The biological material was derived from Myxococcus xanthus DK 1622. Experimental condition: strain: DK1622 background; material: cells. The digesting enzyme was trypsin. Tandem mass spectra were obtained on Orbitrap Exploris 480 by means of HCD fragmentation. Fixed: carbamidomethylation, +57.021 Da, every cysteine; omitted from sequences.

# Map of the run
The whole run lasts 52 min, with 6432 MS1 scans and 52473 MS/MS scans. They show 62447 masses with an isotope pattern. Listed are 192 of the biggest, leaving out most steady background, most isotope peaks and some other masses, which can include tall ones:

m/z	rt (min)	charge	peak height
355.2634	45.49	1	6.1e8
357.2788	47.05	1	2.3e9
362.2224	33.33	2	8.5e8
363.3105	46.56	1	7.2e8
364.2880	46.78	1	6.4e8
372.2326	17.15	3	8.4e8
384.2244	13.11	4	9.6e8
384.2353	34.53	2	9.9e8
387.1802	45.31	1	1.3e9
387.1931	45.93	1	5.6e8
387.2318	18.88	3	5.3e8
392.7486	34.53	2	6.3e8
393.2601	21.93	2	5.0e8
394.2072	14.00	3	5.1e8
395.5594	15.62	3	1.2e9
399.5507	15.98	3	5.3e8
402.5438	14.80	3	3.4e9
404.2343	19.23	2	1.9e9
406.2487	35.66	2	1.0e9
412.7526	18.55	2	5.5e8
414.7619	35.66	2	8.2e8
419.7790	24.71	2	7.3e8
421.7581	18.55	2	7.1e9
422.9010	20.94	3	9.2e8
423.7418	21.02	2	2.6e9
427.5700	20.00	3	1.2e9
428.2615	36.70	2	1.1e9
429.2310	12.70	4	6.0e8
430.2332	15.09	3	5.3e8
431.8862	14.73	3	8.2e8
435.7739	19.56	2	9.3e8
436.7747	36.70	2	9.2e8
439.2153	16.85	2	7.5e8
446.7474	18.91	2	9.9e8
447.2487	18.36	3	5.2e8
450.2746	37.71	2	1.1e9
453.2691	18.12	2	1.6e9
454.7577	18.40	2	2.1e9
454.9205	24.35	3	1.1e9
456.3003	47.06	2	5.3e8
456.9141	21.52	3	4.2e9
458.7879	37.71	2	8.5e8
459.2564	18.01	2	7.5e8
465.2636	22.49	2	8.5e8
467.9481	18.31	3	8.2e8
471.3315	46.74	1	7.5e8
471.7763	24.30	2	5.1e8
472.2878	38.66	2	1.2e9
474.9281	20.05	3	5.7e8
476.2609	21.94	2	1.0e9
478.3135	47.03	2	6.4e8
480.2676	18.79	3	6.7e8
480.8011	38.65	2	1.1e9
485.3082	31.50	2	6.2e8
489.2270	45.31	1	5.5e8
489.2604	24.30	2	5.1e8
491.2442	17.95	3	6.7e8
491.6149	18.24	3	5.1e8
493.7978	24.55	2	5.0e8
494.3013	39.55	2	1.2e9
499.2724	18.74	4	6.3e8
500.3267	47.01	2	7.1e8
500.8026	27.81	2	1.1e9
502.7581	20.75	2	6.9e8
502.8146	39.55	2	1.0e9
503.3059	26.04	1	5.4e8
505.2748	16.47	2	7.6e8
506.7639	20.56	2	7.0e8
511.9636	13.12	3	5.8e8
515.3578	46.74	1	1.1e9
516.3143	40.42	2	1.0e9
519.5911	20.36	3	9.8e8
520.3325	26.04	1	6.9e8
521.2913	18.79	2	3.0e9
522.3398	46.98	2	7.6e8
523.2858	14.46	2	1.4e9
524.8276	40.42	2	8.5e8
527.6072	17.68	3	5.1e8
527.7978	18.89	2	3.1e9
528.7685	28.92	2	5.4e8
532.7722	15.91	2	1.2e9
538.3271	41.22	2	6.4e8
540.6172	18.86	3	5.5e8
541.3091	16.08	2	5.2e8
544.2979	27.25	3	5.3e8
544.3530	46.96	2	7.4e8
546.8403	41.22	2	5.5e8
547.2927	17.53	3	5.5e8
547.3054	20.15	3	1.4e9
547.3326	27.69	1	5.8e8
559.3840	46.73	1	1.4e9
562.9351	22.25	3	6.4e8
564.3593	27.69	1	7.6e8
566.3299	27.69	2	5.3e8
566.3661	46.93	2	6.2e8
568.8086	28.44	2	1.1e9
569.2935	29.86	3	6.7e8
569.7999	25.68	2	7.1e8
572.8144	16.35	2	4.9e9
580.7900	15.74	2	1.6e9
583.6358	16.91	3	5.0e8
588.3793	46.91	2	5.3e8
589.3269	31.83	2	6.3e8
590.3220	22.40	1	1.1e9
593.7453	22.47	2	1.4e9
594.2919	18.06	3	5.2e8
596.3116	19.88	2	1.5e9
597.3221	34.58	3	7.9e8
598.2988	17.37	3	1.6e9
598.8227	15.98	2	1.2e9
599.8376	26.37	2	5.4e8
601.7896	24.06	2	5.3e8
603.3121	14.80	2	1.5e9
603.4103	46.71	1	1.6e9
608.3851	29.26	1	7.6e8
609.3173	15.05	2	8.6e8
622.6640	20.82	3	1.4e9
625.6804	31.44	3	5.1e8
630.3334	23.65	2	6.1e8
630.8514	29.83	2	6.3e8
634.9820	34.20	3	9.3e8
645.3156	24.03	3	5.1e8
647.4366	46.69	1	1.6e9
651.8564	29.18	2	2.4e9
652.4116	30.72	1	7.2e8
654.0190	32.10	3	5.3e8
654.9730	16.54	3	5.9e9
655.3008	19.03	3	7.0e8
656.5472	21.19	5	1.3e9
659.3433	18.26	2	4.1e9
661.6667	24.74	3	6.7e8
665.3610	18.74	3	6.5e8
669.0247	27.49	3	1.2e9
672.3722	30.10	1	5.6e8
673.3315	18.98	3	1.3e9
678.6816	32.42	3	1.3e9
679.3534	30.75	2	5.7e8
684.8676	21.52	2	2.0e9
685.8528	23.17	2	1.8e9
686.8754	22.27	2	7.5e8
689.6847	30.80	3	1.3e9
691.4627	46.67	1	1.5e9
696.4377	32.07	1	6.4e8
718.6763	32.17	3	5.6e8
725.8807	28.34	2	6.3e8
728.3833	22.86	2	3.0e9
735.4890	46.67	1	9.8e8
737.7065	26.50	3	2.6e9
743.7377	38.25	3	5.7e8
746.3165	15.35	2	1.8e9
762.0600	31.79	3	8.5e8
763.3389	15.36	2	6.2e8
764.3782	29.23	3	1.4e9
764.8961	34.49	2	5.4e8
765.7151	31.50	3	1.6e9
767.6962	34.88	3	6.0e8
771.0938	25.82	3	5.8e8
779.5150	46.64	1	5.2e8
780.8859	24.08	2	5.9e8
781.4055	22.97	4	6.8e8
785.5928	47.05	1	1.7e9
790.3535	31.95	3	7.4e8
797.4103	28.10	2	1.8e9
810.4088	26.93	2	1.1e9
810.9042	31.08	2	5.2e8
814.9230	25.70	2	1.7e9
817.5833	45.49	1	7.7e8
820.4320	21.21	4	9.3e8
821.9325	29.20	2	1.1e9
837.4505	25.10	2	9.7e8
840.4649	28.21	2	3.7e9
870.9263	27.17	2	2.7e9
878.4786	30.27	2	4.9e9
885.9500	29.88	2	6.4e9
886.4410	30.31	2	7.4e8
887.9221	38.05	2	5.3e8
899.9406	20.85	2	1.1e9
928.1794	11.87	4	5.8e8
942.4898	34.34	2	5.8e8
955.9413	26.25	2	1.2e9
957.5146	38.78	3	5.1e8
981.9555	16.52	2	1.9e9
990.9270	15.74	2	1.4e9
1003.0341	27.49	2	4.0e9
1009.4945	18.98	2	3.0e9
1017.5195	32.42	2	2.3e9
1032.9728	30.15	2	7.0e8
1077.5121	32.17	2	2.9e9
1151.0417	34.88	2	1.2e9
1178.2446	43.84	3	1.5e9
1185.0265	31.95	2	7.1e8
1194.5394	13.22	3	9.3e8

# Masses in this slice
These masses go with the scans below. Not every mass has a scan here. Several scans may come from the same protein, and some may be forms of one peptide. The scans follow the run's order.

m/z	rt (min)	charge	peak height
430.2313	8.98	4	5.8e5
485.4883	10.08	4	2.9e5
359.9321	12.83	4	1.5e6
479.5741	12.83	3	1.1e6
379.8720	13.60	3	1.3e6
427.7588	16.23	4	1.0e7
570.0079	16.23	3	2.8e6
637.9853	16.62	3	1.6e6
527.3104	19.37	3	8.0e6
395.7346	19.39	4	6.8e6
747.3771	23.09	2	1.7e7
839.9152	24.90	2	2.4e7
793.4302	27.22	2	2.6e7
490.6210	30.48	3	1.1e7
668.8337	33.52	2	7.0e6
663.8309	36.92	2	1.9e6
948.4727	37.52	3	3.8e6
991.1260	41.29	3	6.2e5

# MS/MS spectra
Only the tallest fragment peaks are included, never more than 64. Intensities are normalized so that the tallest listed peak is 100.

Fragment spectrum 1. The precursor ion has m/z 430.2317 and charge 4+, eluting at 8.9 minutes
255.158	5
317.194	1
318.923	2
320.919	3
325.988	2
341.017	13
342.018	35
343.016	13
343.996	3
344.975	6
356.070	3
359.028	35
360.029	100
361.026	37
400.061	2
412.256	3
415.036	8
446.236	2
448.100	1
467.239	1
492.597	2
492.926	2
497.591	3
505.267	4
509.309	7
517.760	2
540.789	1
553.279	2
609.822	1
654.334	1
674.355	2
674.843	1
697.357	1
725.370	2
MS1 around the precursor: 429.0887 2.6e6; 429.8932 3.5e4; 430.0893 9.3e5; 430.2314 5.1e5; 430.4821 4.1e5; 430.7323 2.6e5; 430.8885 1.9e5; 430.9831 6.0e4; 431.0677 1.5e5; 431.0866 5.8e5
Identified fragments:
y3	317.194
y4	446.236
y6	654.334
y7	725.370
y9^2+	467.239
y10^2+	517.760
y11^2+	553.279
y12^2+	609.822
y14^3+	492.597
Leading candidate: LEKELATAHAAHEAAR
Probability: 0.90
Source protein: Sec-independent protein translocase protein TatC (tatC, Q1CZY2)

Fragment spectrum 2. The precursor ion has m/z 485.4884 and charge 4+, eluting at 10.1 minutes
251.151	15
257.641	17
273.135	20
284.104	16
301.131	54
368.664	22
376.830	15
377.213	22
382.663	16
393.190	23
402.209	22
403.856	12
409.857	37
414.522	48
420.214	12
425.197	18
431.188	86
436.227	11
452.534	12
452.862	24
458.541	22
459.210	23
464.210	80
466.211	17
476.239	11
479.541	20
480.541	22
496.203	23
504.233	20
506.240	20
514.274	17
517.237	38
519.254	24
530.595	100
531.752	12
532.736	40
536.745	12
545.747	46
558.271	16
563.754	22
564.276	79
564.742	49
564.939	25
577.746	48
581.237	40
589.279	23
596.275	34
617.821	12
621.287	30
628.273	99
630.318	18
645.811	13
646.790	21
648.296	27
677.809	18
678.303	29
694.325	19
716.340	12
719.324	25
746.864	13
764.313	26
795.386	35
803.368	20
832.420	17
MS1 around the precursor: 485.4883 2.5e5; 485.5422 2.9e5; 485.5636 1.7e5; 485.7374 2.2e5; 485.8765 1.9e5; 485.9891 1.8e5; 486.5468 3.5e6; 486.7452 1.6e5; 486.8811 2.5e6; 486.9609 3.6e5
Identified fragments:
y4	519.254
y5	648.296
y6	719.324
y7	832.420
y10^2+	617.821
y12^2+	746.864
y13^2+	795.386
y13^3+	530.595
y14^3+	564.276
y8-H2O^2+	476.239
b9-NH3^2+	545.747
Leading candidate: TFTPEEHKHLAESQER
Probability: 0.99
Source protein: Ferritin (MXAN_5416, Q1D1B0)

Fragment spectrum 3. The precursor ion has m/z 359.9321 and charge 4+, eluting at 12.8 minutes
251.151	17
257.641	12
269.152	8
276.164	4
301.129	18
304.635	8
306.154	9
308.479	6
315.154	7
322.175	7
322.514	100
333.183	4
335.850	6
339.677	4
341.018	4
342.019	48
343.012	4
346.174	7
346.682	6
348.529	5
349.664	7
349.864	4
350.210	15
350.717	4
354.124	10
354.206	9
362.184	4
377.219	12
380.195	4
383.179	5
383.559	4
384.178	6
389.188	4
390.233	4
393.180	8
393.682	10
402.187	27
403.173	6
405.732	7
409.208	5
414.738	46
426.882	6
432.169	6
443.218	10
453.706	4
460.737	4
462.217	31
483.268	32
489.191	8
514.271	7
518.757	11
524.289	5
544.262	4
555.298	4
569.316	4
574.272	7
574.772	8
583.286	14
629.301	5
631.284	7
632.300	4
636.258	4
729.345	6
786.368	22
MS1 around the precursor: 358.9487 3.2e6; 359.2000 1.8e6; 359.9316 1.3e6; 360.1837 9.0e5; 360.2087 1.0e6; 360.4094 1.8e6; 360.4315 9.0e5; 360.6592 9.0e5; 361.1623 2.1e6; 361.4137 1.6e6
Identified fragments:
y2	306.154
y3	443.218
y4	544.262
y6	729.345
y7	786.368
y7^2+	393.682
y8^2+	462.217
y8^3+	308.479
y9^2+	518.757
y9^3+	346.174
y10^2+	583.286
y10^3+	389.188
y11^3+	426.882
y8-NH3^2+	453.706
y10-H2O^2+	574.272
y10-NH3^2+	574.772
internal ELH-H2O	362.184
internal ELH	380.195
Leading candidate: ASLELHGNATHMR
Probability: 0.99
Source protein: Ferritin (MXAN_5416, Q1D1B0)
Looks chimeric with: YHMGFSSDHTTR, 4+, precursor 360.41. Ions: y2 276.164, b2 301.129, b3 432.169, b4 489.191, y4 514.271, y5 629.301, b5 636.258

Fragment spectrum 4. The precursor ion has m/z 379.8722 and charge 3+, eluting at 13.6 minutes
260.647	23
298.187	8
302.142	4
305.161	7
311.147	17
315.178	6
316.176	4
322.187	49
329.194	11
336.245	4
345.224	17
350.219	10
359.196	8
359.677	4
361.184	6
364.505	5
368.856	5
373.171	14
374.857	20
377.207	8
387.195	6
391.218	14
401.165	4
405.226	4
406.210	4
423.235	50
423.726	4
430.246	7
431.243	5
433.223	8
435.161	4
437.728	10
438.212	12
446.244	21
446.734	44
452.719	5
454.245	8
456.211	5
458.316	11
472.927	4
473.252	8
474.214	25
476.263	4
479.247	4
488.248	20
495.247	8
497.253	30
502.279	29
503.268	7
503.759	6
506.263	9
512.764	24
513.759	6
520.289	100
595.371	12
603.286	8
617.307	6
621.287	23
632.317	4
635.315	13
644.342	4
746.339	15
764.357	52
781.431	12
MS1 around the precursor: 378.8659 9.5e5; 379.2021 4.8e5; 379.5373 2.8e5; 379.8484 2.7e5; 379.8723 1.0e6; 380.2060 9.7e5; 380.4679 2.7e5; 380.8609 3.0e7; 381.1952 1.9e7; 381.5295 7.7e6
Identified fragments:
y3	345.224
y5	595.371
y5^2+	298.187
y7	781.431
y7^2+	391.218
y9^2+	512.764
y8-H2O^2+	446.244
y8-NH3^2+	446.734
y9-H2O^2+	503.759
Leading candidate: LDQGEHIIGR
Probability: 0.98
Source protein: histidine kinase (MXAN_0931, Q1DDT1)
Looks chimeric with: FTKEDPTFR, 3+, precursor 380.86. Ions: y2 322.187, y3 423.235, b4 506.263, y4 520.289, b5 621.287, y5 635.315, y6 764.357

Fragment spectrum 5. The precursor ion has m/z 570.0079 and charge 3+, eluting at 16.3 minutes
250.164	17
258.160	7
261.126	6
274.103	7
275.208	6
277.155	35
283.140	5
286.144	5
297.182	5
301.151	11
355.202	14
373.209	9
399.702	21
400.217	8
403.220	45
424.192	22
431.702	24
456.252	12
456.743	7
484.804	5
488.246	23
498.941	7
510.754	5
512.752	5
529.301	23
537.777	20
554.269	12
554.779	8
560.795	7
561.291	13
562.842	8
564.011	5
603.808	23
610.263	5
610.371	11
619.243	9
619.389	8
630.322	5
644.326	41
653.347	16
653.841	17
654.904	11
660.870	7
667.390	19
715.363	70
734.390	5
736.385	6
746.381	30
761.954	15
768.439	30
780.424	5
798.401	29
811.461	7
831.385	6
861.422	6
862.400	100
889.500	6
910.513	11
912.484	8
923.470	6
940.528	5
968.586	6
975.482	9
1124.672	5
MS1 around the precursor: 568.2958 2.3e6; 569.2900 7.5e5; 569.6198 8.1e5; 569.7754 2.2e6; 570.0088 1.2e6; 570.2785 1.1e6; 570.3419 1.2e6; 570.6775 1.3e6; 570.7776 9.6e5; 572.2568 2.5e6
Identified fragments:
y2	275.208
y9	968.586
y9^2+	484.804
y11	1124.672
y11^2+	562.842
y12^2+	619.389
y13^2+	654.904
y15^2+	761.954
b3	301.151
b4	400.217
b14^2+	660.870
y12-H2O^2+	610.371
b3-H2O	283.140
prec-H2O^3+	564.011
Leading candidate: GKDVAIGVSGHSVIIKK
Probability: 0.90
Source protein: Type IV pilus biogenesis protein PilM (pilM, Q1D0B0)

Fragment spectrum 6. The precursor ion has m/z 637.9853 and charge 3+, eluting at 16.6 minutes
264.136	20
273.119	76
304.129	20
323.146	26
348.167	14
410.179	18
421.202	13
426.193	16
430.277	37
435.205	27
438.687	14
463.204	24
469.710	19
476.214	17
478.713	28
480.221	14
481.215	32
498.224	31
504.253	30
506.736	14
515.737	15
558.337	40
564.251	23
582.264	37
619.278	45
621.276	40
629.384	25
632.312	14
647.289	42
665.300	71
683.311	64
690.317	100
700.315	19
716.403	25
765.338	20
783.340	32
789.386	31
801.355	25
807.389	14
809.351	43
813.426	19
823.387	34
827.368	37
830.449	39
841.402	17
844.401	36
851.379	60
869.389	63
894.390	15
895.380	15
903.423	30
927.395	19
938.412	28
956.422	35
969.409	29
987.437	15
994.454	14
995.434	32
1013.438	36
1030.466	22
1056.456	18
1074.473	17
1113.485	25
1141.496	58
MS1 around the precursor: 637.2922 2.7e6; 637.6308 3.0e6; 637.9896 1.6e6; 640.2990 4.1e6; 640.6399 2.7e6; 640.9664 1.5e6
Identified fragments:
y4	430.277
y5	558.337
y7	716.403
y8	830.449
b8	823.387
y8-NH3	813.426
prec-NH3^3+	632.312
Leading candidate: SLAADHEVSTANSAQAALR
Probability: 0.90
Source protein: histidine kinase (MXAN_0931, Q1DDT1)
Looks chimeric with: M[Oxidation]IQEQTM[Oxidation]LNVADNSGAR, 3+, precursor 637.30. Ions: y5 504.253, y6 619.278, y7 690.317, y8 789.386, y9 903.423

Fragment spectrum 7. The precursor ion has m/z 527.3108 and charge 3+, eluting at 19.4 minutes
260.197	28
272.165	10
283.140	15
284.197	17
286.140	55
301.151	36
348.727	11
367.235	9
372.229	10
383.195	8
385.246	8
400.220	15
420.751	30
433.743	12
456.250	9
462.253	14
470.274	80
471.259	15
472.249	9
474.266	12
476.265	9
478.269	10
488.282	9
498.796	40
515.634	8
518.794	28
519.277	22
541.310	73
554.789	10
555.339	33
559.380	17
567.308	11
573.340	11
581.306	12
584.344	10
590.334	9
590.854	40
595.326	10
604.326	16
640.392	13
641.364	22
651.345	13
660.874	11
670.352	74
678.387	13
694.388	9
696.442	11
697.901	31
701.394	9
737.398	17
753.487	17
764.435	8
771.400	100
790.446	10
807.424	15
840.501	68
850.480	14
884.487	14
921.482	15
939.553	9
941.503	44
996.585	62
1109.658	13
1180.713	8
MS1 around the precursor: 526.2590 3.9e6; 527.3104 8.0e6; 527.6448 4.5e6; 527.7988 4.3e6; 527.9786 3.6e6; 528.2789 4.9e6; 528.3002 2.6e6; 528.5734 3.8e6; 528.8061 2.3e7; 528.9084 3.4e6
Relative to scan 5, this peptide measures about 128.09 Da lighter. Recurring here: scan 5's b3, b4 and b14^2+. Shifted by that mass, divided by the ion's charge: scan 5's y9 to 840.501 (y8 here), y9^2+ to 420.751 (y8^2+ here), y11 to 996.585 (y10 here), y11^2+ to 498.796 (y10^2+ here), y12^2+ to 555.339 (y11^2+ here).
Identified fragments:
y2	260.197
y5	559.380
y6	696.442
y6^2+	348.727
y8	840.501
y8^2+	420.751
y9	939.553
y10	996.585
y10^2+	498.796
y11	1109.658
y11^2+	555.339
y12	1180.713
y12^2+	590.854
y13^2+	640.392
y14^2+	697.901
b3	301.151
b4	400.220
b5	471.259
b6	584.344
b7	641.364
b10	884.487
b12^2+	554.789
b13^2+	604.326
b14^2+	660.874
b3-H2O	283.140
b4-NH3	383.195
b6-NH3	567.308
b10-H2O^2+	433.743
b13-H2O^2+	595.326
internal DVA	286.140
Leading candidate: GKDVAIGVSGHSVIIK
Probability: 0.99
Source protein: Type IV pilus biogenesis protein PilM (pilM, Q1D0B0)
Looks chimeric with: LGLTEAPTPR, 2+, precursor 527.80. Ions: b3 284.197, b4 385.246, y4 470.274, y5 541.310, y6 670.352, y7 771.400, y9 941.503

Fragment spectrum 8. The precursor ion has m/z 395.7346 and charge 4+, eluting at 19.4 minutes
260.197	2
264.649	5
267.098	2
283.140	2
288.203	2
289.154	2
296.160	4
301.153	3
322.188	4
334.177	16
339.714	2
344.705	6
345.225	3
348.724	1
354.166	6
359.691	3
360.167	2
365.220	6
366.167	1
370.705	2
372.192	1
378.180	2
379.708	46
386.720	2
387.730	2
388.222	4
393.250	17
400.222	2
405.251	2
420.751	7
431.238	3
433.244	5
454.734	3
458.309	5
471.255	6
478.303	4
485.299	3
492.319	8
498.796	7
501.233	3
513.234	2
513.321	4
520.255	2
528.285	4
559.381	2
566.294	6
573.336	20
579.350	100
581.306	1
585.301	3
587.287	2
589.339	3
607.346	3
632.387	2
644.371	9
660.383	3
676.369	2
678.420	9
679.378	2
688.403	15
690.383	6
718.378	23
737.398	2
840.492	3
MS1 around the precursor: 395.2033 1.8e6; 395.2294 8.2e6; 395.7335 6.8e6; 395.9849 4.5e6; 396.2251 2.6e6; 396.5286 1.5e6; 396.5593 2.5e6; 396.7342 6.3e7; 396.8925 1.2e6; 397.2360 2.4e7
Same neutral mass as scan 7, at another charge and at about the same time. Shared peaks include that scan's b4, b5, y2, y5, y6^2+, y8, y8^2+ and y10^2+.
Identified fragments:
y2	260.197
y5	559.381
y6^2+	348.724
y8	840.492
y8^2+	420.751
y10^2+	498.796
b3	301.153
b4	400.222
b5	471.255
y6-H2O	678.420
y6-H2O^2+	339.714
b3-H2O	283.140
Leading candidate: GKDVAIGVSGHSVIIK
Probability: 0.90
Source protein: Type IV pilus biogenesis protein PilM (pilM, Q1D0B0)

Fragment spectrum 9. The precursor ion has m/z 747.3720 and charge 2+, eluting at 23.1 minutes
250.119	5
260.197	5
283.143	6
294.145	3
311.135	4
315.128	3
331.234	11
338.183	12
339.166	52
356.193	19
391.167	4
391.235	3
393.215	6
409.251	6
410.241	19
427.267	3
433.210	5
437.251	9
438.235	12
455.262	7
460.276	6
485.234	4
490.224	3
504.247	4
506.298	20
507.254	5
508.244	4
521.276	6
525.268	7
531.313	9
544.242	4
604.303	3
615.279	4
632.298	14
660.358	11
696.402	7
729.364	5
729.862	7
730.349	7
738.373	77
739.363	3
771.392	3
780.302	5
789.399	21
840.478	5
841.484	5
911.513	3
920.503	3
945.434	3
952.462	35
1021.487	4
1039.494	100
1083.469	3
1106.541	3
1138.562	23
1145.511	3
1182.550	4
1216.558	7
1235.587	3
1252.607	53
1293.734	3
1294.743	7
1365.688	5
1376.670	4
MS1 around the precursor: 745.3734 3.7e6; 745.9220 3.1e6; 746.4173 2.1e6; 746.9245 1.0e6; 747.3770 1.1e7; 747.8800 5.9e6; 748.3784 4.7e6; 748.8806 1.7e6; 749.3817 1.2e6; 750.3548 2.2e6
Identified fragments:
y2	260.197
y3	331.234
y4	460.276
y5	531.313
y6	660.358
y7	789.399
y8	952.462
y9	1039.494
y10	1138.562
y11	1252.607
y12	1365.688
b3	356.193
b4	455.262
y7-H2O	771.392
y9-H2O	1021.487
y11-NH3	1235.587
b3-H2O	338.183
b3-NH3	339.166
b4-H2O	437.251
b4-NH3	438.235
b5-NH3	525.268
b8-H2O	945.434
b10-H2O	1145.511
b11-H2O	1216.558
a4	427.267
prec-H2O^2+	738.373
Leading candidate: QLNVSYEEAEALK
Probability: 0.90
Source protein: Type IV pilus biogenesis protein PilM (pilM, Q1D0B0)

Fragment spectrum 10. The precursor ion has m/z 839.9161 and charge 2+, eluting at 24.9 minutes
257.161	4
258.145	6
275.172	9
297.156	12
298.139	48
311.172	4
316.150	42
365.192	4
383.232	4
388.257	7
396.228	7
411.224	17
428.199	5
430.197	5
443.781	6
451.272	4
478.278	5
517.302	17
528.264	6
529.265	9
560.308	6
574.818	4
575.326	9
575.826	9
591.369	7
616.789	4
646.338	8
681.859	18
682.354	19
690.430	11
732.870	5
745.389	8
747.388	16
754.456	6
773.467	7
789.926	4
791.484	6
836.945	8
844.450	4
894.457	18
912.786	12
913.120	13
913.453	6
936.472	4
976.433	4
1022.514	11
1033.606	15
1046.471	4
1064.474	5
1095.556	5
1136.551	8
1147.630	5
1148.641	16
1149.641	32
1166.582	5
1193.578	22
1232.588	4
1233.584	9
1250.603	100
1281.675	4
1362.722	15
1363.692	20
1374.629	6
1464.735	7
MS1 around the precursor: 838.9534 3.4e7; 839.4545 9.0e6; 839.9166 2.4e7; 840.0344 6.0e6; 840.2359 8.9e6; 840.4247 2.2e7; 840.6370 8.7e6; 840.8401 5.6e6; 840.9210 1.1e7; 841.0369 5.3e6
Identified fragments:
y2	275.172
y3	388.257
y4	517.302
y5	646.338
y6	747.388
y7	894.457
y8	1022.514
y9	1136.551
y10	1193.578
y11	1250.603
y12	1363.692
y12^2+	682.354
y13	1464.735
y13^2+	732.870
b3	316.150
y2-H2O	257.161
y2-NH3	258.145
y11-H2O	1232.588
y11-NH3	1233.584
b3-H2O	298.139
b4-H2O	411.224
Leading candidate: DVTIGGNQFTEEIQK
Probability: 0.99
Source protein: Type IV pilus biogenesis protein PilM (pilM, Q1D0B0)

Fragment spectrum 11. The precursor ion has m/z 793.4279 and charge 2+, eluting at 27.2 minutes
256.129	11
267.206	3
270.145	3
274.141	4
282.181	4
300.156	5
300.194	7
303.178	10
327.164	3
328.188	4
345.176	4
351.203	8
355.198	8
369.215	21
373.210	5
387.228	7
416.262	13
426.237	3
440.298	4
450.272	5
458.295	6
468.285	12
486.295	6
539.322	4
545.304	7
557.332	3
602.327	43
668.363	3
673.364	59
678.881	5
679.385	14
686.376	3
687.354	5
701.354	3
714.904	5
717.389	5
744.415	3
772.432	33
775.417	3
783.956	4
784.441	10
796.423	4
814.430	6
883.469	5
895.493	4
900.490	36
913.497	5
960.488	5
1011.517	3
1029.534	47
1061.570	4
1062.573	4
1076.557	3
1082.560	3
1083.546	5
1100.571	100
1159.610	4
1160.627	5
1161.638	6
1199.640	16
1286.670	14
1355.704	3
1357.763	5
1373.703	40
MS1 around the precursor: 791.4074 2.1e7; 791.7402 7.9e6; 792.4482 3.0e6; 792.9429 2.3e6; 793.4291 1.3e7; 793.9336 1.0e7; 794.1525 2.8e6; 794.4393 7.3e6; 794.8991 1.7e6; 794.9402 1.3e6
Identified fragments:
y2	303.178
y3	416.262
y4	545.304
y5	602.327
y6	673.364
y7	772.432
y8	900.490
y9	1029.534
y10	1100.571
y11	1199.640
y12	1286.670
y13	1373.703
y13^2+	687.354
b3	300.194
b4	387.228
b5	486.295
b6	557.332
b7	686.376
b8	814.430
b9	913.497
y8-NH3	883.469
y9-H2O	1011.517
y10-H2O	1082.560
y10-NH3	1083.546
y13-H2O	1355.704
b3-H2O	282.181
b4-H2O	369.215
b5-H2O	468.285
b6-H2O	539.322
b7-H2O	668.363
b8-H2O	796.423
b9-H2O	895.493
a5	458.295
internal SSV-H2O	256.129
internal SSV	274.141
internal VAE	300.156
internal SSVA	345.176
Leading candidate: VLSSVAEQVAGEIQR
Probability: 0.99
Source protein: Type IV pilus biogenesis protein PilM (pilM, Q1D0B0)

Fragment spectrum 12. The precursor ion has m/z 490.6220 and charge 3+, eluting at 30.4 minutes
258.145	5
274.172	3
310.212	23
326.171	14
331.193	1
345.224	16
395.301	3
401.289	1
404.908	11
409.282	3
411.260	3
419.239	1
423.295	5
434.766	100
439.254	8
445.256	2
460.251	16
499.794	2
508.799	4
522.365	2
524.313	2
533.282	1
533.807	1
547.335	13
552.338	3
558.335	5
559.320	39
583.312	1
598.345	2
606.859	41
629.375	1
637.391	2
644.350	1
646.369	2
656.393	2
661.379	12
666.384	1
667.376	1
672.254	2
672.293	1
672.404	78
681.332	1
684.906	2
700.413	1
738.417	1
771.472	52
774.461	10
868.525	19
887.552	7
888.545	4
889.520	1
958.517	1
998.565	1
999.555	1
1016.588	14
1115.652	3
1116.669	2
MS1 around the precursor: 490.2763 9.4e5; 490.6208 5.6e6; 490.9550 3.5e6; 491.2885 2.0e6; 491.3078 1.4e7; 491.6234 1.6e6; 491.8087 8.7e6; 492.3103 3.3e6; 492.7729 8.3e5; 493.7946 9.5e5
Identified fragments:
y4	547.335
y4^2+	274.172
y5	661.379
y5^2+	331.193
y6	774.461
y7	887.552
y8	1016.588
y8^2+	508.799
y9	1115.652
y9^2+	558.335
y10^2+	606.859
y10^3+	404.908
y11^2+	656.393
y12^2+	684.906
b3	258.145
b6	583.312
y5-NH3	644.350
y8-NH3	999.555
y8-H2O^2+	499.794
y10-NH3^2+	598.345
internal PVE	326.171
internal PVEI	439.254
internal PVEIL	552.338
internal PVEILN	666.384
Leading candidate: TGVPVEILNPFRK
Probability: 0.99
Source protein: Type IV pilus biogenesis protein PilM (pilM, Q1D0B0)
Looks chimeric with: LPVLVDLGR, 2+, precursor 491.31. Ions: b3 310.212, y3 345.224, b4 423.295, y4 460.251, b5 522.365, y5 559.320, b6 637.391, y6 672.404, y7 771.472, y8 868.525

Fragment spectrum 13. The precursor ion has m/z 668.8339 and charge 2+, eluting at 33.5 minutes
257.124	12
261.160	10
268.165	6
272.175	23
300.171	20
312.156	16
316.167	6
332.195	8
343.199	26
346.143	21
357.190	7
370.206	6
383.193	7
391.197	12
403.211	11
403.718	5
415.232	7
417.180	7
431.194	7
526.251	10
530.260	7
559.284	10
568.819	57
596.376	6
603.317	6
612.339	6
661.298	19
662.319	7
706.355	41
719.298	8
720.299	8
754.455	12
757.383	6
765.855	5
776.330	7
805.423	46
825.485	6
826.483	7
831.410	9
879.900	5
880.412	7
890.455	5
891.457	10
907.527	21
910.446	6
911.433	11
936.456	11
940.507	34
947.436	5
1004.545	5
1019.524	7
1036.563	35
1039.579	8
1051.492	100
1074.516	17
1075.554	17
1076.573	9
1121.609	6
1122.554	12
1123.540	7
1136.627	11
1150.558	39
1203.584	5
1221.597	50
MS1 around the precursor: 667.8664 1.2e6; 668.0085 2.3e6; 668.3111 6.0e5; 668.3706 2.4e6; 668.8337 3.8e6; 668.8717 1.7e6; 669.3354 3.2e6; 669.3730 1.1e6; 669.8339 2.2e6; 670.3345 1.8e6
Identified fragments:
b3	391.197
b5	559.284
b6	706.355
b7	805.423
b7^2+	403.211
b8	936.456
b9	1051.492
b9^2+	526.251
b10	1150.558
b11	1221.597
y3-H2O	268.165
y4-H2O	383.193
y8-H2O	831.410
b11-H2O	1203.584
internal PAF	316.167
internal VMD	346.143
internal PAFV	415.232
internal MDVA	417.180
internal FDPA	431.194
internal PAFVMD	661.298
Leading candidate: KFDPAFVMDVAP
Probability: 0.99
Source protein: Type IV pilus biogenesis protein PilM (pilM, Q1D0B0)

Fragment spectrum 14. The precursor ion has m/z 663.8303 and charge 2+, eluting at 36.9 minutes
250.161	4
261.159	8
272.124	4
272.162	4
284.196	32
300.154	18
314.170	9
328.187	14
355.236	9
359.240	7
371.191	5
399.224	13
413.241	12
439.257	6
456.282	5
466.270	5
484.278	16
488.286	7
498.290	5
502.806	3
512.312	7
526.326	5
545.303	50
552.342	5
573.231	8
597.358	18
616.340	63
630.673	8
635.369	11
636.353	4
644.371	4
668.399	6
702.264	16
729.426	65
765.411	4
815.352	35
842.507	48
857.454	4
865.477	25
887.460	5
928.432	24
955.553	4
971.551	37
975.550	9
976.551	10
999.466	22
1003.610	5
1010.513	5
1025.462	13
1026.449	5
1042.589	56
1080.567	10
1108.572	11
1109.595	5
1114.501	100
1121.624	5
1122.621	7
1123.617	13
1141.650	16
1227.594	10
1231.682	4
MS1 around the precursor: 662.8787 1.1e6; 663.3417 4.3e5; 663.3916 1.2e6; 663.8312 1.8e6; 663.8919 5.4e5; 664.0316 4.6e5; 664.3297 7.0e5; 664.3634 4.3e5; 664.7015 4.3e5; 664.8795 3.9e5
Identified fragments: -
Leading candidate: unidentified

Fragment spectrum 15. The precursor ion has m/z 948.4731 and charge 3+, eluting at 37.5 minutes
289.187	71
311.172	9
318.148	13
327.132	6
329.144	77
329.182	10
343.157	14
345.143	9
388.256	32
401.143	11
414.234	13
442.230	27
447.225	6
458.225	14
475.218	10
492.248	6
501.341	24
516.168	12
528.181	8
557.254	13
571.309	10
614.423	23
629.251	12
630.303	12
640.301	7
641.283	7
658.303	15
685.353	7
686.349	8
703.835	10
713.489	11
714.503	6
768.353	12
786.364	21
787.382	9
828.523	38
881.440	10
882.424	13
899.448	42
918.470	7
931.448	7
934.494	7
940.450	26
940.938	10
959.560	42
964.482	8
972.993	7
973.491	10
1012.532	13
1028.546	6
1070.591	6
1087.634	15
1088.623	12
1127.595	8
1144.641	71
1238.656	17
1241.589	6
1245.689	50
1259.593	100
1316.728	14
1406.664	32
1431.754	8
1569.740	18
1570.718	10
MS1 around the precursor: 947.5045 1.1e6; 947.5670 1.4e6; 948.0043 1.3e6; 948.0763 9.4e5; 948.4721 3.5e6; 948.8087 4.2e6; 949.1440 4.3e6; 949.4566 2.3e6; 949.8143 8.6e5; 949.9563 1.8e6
Identified fragments:
y3	289.187
y4	388.256
y5	501.341
y6	614.423
y7	713.489
y8	828.523
y9	959.560
y11	1144.641
y12	1245.689
y13	1316.728
y14	1431.754
y20^2+	972.993
b3	329.144
b4	442.230
b5	557.254
b6	658.303
b7	786.364
b8	899.448
b9	1012.532
y10-NH3	1070.591
y20-NH3^2+	964.482
b6-H2O	640.301
b6-NH3	641.283
b7-H2O	768.353
b8-H2O	881.440
b8-NH3	882.424
a4	414.234
internal DTQ-H2O	327.132
internal DTQ	345.143
internal IDTQ	458.225
y20^2+ isotope	973.491
Leading candidate: DVNIDTQILDGGGNDATGQMDVLLVAAK
Probability: 0.99
Source protein: Type IV pilus biogenesis protein PilM (pilM, Q1D0B0)
Looks chimeric with: QSLYFPEDMLEEIQR, 2+, precursor 949.45. Ions: b3 329.182, b4 492.248, y7 918.470, y10 1259.593, y11 1406.664

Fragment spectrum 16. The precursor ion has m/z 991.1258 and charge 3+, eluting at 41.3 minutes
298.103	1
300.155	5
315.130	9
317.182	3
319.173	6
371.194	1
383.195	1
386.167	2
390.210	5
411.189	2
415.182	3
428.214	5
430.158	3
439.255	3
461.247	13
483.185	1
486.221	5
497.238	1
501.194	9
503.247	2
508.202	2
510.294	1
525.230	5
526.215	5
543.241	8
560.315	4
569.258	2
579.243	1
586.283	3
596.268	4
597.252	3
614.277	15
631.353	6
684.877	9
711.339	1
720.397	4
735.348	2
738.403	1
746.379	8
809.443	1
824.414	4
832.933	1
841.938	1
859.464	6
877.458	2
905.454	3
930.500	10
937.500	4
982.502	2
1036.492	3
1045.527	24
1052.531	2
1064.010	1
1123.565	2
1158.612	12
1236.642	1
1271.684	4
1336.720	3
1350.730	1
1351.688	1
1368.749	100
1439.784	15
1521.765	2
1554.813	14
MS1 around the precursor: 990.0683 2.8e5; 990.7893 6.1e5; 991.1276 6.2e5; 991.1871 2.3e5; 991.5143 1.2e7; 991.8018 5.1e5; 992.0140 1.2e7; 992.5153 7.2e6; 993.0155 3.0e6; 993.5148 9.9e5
Identified fragments:
y6	735.348
y8	905.454
y9	1036.492
b3	300.155
b4-H2O	411.189
Leading candidate: EAVECETQFAQDLLSGGVMGLSVQDMR isolated at M+1
Probability: 0.55
Alternative assignments: QRQEAYRSDITYGQNNEFGFDYLR isolated at M+1 (confidence 0.10)
Source protein: Ribonucleoside-diphosphate reductase subunit beta (MXAN_5058, Q1D2B0), if the peptide is right

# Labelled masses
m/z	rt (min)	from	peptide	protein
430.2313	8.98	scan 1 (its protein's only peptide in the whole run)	LEKELATAHAAHEAAR	tatC (rests on one peptide)
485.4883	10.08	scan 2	TFTPEEHKHLAESQER	Ferritin (Q1D1B0)
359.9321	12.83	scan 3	ASLELHGNATHMR	Ferritin (Q1D1B0)
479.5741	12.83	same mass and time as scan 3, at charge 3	ASLELHGNATHMR	Ferritin (Q1D1B0)
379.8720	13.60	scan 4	LDQGEHIIGR	histidine kinase (Q1DDT1)
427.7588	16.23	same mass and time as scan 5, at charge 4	GKDVAIGVSGHSVIIKK	pilM
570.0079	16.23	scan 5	GKDVAIGVSGHSVIIKK	pilM
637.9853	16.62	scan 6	SLAADHEVSTANSAQAALR	histidine kinase (Q1DDT1)
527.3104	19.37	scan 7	GKDVAIGVSGHSVIIK	pilM
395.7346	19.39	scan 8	GKDVAIGVSGHSVIIK	pilM
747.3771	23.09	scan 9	QLNVSYEEAEALK	pilM
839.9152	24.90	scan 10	DVTIGGNQFTEEIQK	pilM
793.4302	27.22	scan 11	VLSSVAEQVAGEIQR	pilM
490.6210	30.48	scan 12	TGVPVEILNPFRK	pilM
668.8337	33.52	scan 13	KFDPAFVMDVAP	pilM
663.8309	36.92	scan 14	unlabelled	-
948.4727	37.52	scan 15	DVNIDTQILDGGGNDATGQMDVLLVAAK	pilM
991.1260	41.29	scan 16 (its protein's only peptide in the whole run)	EAVECETQFAQDLLSGGVMGLSVQDMR isolated at M+1 (uncertain)	Ribonucleoside-diphosphate reductase subunit beta (Q1D2B0), if the peptide is right (rests on one peptide)

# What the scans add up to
- Scans 2 and 3: 2 peptides of Ferritin (MXAN_5416, Q1D1B0). These scans cover residues 87-99 and 251-266 of its 307 residues.
- Scans 4 and 6: 2 peptides of histidine kinase (MXAN_0931, Q1DDT1). These scans cover residues 66-75 and 674-692 of its 777 residues.
- Scans 5, 7, 8, 9, 10, 11, 12, 13 and 15: 8 peptides of Type IV pilus biogenesis protein PilM (pilM, Q1D0B0). These scans cover residues 109-125, 154-181, 250-277, 296-310, 347-359 and 366-377 of its 395 residues.